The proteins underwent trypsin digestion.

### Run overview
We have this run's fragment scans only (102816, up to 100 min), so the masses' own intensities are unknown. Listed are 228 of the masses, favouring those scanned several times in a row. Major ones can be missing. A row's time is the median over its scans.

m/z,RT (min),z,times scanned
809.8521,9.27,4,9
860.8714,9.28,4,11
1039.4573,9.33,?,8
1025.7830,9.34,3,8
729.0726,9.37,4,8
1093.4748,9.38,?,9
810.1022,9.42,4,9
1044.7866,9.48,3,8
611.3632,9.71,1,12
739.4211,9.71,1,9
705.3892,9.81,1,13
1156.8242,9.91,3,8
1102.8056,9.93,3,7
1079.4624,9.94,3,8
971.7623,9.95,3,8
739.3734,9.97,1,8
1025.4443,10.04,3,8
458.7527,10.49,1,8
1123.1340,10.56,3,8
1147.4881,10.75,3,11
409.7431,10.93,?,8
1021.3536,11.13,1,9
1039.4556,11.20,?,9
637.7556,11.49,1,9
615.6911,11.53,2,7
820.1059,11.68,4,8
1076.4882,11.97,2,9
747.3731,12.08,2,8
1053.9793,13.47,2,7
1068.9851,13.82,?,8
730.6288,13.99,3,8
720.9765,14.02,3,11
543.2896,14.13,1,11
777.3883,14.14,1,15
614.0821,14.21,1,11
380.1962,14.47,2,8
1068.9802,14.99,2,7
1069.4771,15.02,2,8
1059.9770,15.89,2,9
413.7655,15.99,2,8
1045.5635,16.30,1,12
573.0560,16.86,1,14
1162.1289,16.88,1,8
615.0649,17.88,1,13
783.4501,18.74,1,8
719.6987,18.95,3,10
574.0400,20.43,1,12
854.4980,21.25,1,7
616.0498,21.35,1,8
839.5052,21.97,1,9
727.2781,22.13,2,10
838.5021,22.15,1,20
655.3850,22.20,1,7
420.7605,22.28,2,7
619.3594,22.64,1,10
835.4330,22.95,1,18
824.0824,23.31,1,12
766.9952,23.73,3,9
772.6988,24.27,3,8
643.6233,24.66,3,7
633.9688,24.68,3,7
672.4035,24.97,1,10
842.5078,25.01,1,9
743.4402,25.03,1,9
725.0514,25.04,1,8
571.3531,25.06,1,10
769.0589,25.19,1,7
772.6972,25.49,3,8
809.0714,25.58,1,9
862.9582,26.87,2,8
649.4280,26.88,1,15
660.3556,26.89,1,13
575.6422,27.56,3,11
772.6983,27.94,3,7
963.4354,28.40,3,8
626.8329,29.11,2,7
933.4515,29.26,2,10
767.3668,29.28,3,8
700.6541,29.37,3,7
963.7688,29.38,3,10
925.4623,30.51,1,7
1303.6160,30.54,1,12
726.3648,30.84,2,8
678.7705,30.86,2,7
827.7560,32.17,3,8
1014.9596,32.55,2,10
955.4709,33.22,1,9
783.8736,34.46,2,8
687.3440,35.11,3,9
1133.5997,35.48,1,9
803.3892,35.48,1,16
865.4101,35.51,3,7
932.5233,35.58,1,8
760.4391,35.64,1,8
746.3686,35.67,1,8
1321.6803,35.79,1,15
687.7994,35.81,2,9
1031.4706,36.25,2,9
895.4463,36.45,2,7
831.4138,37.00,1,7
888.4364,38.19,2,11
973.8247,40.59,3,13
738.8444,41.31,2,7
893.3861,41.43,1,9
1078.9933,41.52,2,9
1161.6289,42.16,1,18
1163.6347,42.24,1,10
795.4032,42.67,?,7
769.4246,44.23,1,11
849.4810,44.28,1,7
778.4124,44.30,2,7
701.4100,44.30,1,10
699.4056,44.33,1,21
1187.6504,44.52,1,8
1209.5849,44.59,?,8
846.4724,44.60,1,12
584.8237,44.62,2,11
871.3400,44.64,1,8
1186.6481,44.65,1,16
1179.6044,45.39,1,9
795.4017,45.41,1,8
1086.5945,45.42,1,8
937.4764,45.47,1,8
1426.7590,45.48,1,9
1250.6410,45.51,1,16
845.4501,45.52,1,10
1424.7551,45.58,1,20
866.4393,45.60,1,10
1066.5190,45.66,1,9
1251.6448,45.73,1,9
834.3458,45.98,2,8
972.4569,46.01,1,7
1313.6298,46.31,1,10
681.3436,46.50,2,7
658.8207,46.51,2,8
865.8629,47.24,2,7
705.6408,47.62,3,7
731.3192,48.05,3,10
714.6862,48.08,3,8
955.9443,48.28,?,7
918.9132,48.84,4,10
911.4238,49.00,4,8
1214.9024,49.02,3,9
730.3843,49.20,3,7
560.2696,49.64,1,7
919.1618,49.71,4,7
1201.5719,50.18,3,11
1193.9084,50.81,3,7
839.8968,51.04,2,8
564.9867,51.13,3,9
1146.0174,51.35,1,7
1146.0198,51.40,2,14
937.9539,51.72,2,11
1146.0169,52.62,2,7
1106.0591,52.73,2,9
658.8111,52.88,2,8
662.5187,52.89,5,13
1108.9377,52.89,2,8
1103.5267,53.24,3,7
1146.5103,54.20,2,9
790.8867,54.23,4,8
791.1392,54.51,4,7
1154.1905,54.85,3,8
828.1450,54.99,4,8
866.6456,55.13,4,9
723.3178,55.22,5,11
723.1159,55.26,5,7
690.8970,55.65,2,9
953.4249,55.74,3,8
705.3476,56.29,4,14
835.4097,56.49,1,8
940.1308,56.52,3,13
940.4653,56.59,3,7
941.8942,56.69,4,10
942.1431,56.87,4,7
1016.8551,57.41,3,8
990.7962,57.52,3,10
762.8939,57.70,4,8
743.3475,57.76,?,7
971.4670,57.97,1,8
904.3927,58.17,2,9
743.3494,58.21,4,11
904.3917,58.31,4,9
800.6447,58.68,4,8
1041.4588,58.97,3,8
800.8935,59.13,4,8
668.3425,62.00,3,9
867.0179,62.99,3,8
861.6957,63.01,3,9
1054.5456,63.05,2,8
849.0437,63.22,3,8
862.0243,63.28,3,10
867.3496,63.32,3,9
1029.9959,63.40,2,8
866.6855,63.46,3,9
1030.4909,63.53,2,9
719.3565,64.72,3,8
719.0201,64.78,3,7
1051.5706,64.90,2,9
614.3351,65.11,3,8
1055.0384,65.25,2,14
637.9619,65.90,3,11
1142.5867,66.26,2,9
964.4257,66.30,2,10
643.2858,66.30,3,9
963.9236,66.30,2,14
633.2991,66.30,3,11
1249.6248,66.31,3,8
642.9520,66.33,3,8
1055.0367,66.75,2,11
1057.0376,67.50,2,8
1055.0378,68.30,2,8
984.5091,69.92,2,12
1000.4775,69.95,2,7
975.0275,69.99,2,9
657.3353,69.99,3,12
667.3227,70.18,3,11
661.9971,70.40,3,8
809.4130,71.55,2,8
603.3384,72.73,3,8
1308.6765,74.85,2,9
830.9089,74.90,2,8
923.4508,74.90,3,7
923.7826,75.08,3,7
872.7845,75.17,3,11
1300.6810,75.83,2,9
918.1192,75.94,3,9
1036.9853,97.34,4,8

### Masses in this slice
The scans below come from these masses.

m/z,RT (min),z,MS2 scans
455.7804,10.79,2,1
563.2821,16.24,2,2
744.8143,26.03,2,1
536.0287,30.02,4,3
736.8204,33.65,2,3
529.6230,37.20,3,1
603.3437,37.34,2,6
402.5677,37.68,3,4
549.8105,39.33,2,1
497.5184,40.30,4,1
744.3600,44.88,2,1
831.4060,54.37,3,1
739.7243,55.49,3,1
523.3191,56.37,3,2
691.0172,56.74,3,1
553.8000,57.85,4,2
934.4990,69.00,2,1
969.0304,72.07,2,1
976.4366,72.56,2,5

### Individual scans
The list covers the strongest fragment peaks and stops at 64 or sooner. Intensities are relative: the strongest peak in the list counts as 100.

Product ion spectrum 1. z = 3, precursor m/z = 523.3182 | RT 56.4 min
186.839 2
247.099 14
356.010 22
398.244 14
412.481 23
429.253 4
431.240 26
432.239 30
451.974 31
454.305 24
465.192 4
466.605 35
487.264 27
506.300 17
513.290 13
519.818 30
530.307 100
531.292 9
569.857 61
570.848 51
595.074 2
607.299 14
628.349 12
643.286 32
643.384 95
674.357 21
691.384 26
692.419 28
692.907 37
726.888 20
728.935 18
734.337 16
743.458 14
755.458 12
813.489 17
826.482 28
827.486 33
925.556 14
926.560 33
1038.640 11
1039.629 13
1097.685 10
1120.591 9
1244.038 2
Rank 1: LALMKPTAVLVNAAR
How sure: very strong
Assigned peaks:
- b4+, 429.253
- y4+, 431.240
- y10++, 506.300
- b10++, 519.818
- y5+, 530.307
- y6+, 643.384
- y13++, 692.419
- b7+, 755.458
- y8+, 813.489
- b8+, 826.482
- b9+, 925.556
- b10+, 1038.640

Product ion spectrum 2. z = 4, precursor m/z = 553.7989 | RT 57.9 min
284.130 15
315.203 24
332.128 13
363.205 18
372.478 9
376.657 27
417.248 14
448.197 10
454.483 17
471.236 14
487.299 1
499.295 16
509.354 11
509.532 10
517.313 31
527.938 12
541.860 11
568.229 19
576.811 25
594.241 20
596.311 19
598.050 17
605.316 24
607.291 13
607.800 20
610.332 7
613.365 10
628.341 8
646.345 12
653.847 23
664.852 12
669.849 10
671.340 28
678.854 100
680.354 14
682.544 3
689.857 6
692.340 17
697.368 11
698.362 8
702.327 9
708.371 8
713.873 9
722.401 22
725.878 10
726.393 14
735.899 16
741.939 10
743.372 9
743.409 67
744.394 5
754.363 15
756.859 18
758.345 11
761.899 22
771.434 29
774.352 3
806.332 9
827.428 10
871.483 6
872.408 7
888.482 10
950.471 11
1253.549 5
Rank 1: QKDLDAGRLPDFLPETAAVR
How sure: strong
Assigned peaks:
- y7-H2O++, 363.205
- y5-H2O+, 499.295
- y5+, 517.313
- b11-H2O++, 596.311
- b11++, 605.316
- y6-H2O+, 628.341
- y6+, 646.345
- b12-H2O++, 669.849
- b6+, 671.340
- b12++, 678.854
- b13-H2O++, 726.393
- y7+, 743.409
- y14++, 771.434

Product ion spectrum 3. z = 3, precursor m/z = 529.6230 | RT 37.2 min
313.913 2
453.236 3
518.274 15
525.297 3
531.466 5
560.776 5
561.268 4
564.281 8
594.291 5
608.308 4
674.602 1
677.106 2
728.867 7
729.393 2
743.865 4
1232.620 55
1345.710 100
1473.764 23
Rank 1: LQLLDTDRDGVVSR
How sure: weak
Assigned peaks:
- b10++, 564.281
- y11-NH3++, 608.308
- y13-NH3++, 728.867
- y11+, 1232.620
- y12+, 1345.710
- y13+, 1473.764

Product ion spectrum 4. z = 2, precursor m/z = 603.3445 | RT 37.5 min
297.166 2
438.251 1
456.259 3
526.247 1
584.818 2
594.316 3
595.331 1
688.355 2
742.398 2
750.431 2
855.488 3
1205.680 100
Rank 1: YGIIFRPSPR
How sure: weak
Assigned peaks:
- y4-H2O+, 438.251
- y4+, 456.259
- y5-NH3+, 595.331
- y6-NH3+, 742.398
- b6+, 750.431
- y7-NH3+, 855.488
- prec+, 1205.680

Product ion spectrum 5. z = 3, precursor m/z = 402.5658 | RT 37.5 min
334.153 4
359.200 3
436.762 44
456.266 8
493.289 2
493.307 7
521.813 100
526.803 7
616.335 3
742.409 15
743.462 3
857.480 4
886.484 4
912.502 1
Rank 1: YGIIFRPSPR
How sure: strong
Assigned peaks:
- y3+, 359.200
- y7++, 436.762
- y8++, 493.307
- y9++, 521.813
- y6-NH3+, 742.409

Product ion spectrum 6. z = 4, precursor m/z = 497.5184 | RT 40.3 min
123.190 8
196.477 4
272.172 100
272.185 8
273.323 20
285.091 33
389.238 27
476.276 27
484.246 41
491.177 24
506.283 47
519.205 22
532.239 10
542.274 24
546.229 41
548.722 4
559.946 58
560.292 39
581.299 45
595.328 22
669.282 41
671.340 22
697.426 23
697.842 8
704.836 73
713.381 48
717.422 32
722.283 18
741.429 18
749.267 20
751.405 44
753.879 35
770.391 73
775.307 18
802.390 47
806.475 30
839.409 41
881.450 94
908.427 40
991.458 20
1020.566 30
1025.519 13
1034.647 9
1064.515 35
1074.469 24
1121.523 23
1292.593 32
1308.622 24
Rank 1: IPVVWDEQHIGKTPDPR
How sure: strong
Assigned peaks:
- y2+, 272.172
- y4+, 484.246
- y14+++, 559.946
- y6+, 713.381
- y14++, 839.409
- y9+, 1020.566

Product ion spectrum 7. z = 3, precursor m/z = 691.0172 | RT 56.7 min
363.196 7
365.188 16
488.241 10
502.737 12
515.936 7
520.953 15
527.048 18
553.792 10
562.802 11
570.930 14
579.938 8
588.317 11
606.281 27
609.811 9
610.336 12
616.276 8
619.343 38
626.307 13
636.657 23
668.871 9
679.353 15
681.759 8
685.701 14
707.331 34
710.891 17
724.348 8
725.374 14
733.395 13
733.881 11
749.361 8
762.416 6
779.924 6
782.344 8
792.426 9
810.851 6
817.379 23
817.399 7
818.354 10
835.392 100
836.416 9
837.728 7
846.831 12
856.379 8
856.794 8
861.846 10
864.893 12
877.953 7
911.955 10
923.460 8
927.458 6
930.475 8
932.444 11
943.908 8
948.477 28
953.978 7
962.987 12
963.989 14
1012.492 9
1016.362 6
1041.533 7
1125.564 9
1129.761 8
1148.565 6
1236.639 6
Rank 1: GLDHSVNLSSLLQTNESTR
How sure: strong
Assigned peaks:
- y3+, 363.196
- y5+, 606.281
- y11-NH3++, 609.811
- y6+, 707.331
- b14++, 733.395
- y7-H2O+, 817.379
- y7-NH3+, 818.354
- y7+, 835.392
- b8+, 836.416
- b9+, 923.460
- y8-H2O+, 930.475
- y8+, 948.477
- b12+, 1236.639

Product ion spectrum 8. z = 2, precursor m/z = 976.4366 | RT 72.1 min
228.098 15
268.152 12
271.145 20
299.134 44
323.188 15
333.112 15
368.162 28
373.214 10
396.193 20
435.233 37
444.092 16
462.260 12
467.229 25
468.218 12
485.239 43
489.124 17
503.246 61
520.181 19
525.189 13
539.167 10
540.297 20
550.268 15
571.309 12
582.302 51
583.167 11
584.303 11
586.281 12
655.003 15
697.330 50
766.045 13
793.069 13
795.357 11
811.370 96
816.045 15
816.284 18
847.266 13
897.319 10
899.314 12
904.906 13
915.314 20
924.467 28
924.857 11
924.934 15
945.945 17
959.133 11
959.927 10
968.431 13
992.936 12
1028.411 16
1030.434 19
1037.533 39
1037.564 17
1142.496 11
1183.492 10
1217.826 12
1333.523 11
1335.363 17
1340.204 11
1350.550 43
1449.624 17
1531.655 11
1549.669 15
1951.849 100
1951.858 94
Rank 1: VEEPEADVEQEFDYPR
How sure: weak
Assigned peaks:
- y3+, 435.233
- y4+, 550.268
- y5+, 697.330
- prec+, 1951.858

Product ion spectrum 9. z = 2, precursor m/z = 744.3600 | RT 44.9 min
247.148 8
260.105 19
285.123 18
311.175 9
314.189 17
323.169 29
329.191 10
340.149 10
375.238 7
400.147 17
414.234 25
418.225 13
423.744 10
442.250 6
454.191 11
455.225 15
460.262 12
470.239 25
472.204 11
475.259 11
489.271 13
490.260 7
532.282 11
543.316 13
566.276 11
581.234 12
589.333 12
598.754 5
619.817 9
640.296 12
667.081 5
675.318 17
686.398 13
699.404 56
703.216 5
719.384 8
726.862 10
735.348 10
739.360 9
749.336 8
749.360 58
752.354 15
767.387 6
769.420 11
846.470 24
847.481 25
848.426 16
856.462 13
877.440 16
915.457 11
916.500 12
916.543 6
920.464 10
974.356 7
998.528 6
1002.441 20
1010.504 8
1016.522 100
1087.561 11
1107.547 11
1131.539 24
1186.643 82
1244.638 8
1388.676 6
Rank 1: GGELDPAVC(+57.02)VDSLR
How sure: very strong
Assigned peaks:
- y3+, 375.238
- b5-H2O+, 454.191
- b5+, 472.204
- y4+, 490.260
- y10++, 566.276
- y5+, 589.333
- b7+, 640.296
- prec-H2O++, 735.348
- b8+, 739.360
- y6+, 749.360
- y7+, 848.426
- y9-H2O+, 998.528
- y9+, 1016.522
- y10+, 1131.539
- y11+, 1244.638

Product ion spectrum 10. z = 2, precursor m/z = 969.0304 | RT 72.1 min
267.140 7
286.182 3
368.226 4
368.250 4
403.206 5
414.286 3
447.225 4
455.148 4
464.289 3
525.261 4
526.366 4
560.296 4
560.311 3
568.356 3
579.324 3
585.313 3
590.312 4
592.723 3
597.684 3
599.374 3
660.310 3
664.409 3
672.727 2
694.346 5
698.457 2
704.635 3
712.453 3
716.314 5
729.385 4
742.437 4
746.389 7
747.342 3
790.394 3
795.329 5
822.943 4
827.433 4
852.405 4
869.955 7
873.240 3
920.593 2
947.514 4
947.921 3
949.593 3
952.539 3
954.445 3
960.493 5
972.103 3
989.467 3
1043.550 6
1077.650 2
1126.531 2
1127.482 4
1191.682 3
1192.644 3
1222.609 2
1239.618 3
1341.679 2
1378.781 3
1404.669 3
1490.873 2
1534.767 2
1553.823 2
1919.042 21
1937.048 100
Rank 1: VVSVLTVLHQDWLNGKE
How sure: strong
Assigned peaks:
- b3+, 286.182
- y4+, 447.225
- y5+, 560.311
- b6+, 599.374
- b7+, 698.457
- y6+, 746.389
- b15-NH3++, 822.943
- y15++, 869.955
- y8+, 989.467
- y9+, 1126.531
- b11+, 1191.682
- y10-NH3+, 1222.609
- y10+, 1239.618
- b13+, 1490.873

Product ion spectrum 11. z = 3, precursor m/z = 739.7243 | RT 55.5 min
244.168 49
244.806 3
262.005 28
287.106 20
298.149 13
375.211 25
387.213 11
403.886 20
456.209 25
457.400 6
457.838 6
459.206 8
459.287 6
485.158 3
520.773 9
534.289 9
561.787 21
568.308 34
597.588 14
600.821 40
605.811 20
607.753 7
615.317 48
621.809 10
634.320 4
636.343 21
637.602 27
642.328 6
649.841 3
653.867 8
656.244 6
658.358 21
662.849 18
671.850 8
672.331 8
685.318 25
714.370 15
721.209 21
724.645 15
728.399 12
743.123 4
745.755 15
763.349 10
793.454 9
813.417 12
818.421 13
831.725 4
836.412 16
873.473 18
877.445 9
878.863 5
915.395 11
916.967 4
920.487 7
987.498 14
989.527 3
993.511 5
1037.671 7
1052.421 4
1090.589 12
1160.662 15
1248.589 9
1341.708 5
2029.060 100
Rank 1: STPVSDGKQGVATLLETTGMPK
How sure: strong
Assigned peaks:
- y2+, 244.168
- y3+, 375.211
- internal-PVSDG, 456.209
- b13-H2O++, 605.811
- y6+, 634.320
- b14-NH3++, 662.849
- y14-H2O++, 714.370
- y17++, 873.473
- y18++, 916.967
- b20++, 987.498
- y9+, 989.527
- y10+, 1090.589
- b14+, 1341.708
- y20+, 2029.060

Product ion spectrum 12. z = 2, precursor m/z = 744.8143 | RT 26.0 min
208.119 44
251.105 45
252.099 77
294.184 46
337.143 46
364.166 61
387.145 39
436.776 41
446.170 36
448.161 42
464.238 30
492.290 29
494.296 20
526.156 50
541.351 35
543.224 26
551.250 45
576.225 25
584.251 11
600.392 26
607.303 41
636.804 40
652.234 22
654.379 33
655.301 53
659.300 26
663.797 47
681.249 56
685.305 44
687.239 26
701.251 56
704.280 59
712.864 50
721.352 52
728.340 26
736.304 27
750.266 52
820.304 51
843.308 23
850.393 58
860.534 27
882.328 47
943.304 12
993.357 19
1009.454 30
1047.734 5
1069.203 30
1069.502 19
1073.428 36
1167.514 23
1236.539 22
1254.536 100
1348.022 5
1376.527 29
Rank 1: YASDW(+15.99)ENDPTFK
How sure: moderate
Assigned peaks:
- y2+, 294.184
- internal-W(+15.99)EN, 446.170
- y4+, 492.290
- y9++, 584.251
- y5+, 607.303
- y6+, 721.352
- prec-NH3++, 736.304
- b6-H2O+, 750.266
- y7+, 850.393
- b7+, 882.328
- y9+, 1167.514
- y10-H2O+, 1236.539
- y10+, 1254.536

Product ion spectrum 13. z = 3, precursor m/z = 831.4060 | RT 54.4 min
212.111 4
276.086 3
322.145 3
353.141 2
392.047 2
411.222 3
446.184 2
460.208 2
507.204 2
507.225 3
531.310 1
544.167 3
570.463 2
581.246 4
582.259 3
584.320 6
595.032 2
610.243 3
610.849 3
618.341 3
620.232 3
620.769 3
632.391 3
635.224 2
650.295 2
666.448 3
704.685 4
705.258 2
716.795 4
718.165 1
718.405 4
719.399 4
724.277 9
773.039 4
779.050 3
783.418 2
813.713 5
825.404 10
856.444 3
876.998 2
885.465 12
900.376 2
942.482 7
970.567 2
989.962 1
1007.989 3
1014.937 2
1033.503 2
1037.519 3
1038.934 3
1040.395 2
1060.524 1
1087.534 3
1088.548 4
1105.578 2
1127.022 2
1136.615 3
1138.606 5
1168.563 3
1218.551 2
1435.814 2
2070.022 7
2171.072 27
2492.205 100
Rank 1: TGYTGEDGFEISVPNSHAVALAEK
How sure: strong
Assigned peaks:
- b3+, 322.145
- y8-NH3++, 411.222
- y5+, 531.310
- y12++, 618.341
- y14++, 718.405
- b7+, 724.277
- prec-H2O+++, 825.404
- y16++, 856.444
- y18++, 942.482
- y11+, 1136.615
- y14+, 1435.814
- y20+, 2070.022
- y21+, 2171.072
- prec+, 2492.205

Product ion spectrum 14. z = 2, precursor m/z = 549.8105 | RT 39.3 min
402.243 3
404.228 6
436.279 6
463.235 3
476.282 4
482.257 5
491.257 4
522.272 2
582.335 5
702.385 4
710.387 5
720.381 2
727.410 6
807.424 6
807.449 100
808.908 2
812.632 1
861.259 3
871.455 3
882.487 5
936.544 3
Rank 1: YKPQFFIR
How sure: strong
Assigned peaks:
- y6++, 404.228
- y4+, 582.335
- y5+, 710.387
- y6+, 807.449

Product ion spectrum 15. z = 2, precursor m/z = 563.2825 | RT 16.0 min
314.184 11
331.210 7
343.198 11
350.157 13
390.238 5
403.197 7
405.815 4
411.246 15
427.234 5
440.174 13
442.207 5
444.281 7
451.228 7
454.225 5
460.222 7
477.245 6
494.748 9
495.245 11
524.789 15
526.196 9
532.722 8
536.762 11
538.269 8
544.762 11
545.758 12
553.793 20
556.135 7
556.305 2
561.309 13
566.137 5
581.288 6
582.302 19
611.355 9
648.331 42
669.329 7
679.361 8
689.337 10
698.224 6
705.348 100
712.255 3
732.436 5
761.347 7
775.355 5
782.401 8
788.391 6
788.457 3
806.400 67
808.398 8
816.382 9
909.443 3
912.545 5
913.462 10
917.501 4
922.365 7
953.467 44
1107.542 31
Rank 1: TAFTGSTEVGR
How sure: very strong
Assigned peaks:
- y3-NH3+, 314.184
- y3+, 331.210
- b4-H2O+, 403.197
- b5-H2O+, 460.222
- y9++, 477.245
- y5+, 561.309
- y6+, 648.331
- y7+, 705.348
- y8-H2O+, 788.391
- y8+, 806.400
- y9+, 953.467

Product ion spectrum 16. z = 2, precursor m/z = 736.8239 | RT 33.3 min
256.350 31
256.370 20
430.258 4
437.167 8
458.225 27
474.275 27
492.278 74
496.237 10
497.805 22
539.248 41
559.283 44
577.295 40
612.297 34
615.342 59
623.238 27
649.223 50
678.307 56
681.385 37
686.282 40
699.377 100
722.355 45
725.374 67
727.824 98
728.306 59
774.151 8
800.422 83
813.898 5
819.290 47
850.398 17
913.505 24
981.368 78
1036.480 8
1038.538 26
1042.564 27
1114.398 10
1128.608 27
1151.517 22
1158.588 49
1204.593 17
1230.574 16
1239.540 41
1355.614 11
Rank 1: YASDWENDPTFK
How sure: strong
Assigned peaks:
- b4+, 437.167
- y4-H2O+, 474.275
- y4+, 492.278
- b5+, 623.238
- prec-H2O++, 727.824
- prec-NH3++, 728.306
- y7+, 850.398
- b8+, 981.368
- y8+, 1036.480
- y9+, 1151.517

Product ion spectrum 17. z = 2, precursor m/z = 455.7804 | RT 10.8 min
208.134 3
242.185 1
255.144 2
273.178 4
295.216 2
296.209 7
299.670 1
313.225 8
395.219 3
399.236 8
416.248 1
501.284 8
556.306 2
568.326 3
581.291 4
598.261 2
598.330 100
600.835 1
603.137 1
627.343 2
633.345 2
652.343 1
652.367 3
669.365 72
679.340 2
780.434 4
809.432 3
Rank 1: IKASHNLK
How sure: strong
Assigned peaks:
- b2+, 242.185
- b3-H2O+, 295.216
- y5++, 299.670
- b3+, 313.225
- y7++, 399.236
- y5+, 598.330
- b6-H2O+, 633.345
- y6-NH3+, 652.343
- y6+, 669.365
- y7-NH3+, 780.434

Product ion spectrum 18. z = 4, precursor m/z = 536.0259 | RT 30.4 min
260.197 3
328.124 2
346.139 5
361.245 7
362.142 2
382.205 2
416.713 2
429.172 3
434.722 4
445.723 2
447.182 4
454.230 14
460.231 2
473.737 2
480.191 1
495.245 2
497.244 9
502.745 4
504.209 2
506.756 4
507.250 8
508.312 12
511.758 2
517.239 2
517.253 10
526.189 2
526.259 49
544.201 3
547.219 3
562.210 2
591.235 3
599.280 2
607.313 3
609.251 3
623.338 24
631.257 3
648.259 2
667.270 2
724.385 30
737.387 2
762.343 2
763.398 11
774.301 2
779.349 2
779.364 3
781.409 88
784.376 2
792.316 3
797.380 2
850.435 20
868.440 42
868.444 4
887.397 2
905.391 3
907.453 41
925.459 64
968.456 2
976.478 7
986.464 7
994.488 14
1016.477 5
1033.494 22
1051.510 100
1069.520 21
Rank 1: GETGAVGAPGAPGPPGSPGPAGPTGK
How sure: weak
Assigned peaks:
- y9-H2O++, 382.205
- y10++, 434.722
- y11-H2O++, 454.230
- y12++, 511.758
- y9-H2O+, 763.398
- b10-H2O+, 779.364
- y9+, 781.409
- b10+, 797.380
- y10-H2O+, 850.435
- y10+, 868.444
- y11-H2O+, 907.453
- y11+, 925.459
- y25-H2O++, 1033.494

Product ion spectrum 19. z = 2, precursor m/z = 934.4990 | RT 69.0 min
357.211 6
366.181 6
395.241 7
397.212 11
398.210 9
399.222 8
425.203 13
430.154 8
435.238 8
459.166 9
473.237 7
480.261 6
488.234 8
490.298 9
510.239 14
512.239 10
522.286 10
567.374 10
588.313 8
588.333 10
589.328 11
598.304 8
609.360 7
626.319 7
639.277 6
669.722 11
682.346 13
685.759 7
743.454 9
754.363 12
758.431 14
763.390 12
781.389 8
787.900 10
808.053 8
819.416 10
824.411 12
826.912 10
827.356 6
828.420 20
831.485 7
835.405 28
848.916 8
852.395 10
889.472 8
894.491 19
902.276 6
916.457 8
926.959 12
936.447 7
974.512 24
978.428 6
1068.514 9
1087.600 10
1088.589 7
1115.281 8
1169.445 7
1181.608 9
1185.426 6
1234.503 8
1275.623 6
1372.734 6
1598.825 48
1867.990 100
Rank 1: VLGPEGEVLSEAVWQVR
How sure: very strong
Assigned peaks:
- internal-LGPE, 397.212
- internal-PEGEV, 512.239
- y4+, 588.333
- b7+, 682.346
- y6+, 758.431
- b8-H2O+, 763.390
- y15-H2O++, 819.416
- y15++, 828.420
- b9+, 894.491
- y8+, 974.512
- y9+, 1087.600
- b12+, 1181.608
- y12+, 1372.734
- y14+, 1598.825
- prec+, 1867.990

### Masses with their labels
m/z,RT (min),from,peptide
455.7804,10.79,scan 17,IKASHNLK
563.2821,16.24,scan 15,TAFTGSTEVGR
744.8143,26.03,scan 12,YASDW(+15.99)ENDPTFK (uncertain)
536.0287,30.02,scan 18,GETGAVGAPGAPGPPGSPGPAGPTGK (uncertain)
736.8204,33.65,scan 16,YASDWENDPTFK
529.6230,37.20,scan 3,LQLLDTDRDGVVSR (uncertain)
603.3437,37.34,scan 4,YGIIFRPSPR (uncertain)
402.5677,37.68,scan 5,YGIIFRPSPR
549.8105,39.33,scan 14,YKPQFFIR
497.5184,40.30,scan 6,IPVVWDEQHIGKTPDPR
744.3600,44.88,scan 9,GGELDPAVC(+57.02)VDSLR
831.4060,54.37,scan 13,TGYTGEDGFEISVPNSHAVALAEK
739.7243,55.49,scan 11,STPVSDGKQGVATLLETTGMPK
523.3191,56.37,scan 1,LALMKPTAVLVNAAR
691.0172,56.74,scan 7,GLDHSVNLSSLLQTNESTR
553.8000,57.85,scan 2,QKDLDAGRLPDFLPETAAVR
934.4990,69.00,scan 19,VLGPEGEVLSEAVWQVR
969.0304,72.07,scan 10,VVSVLTVLHQDWLNGKE
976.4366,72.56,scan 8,VEEPEADVEQEFDYPR (uncertain)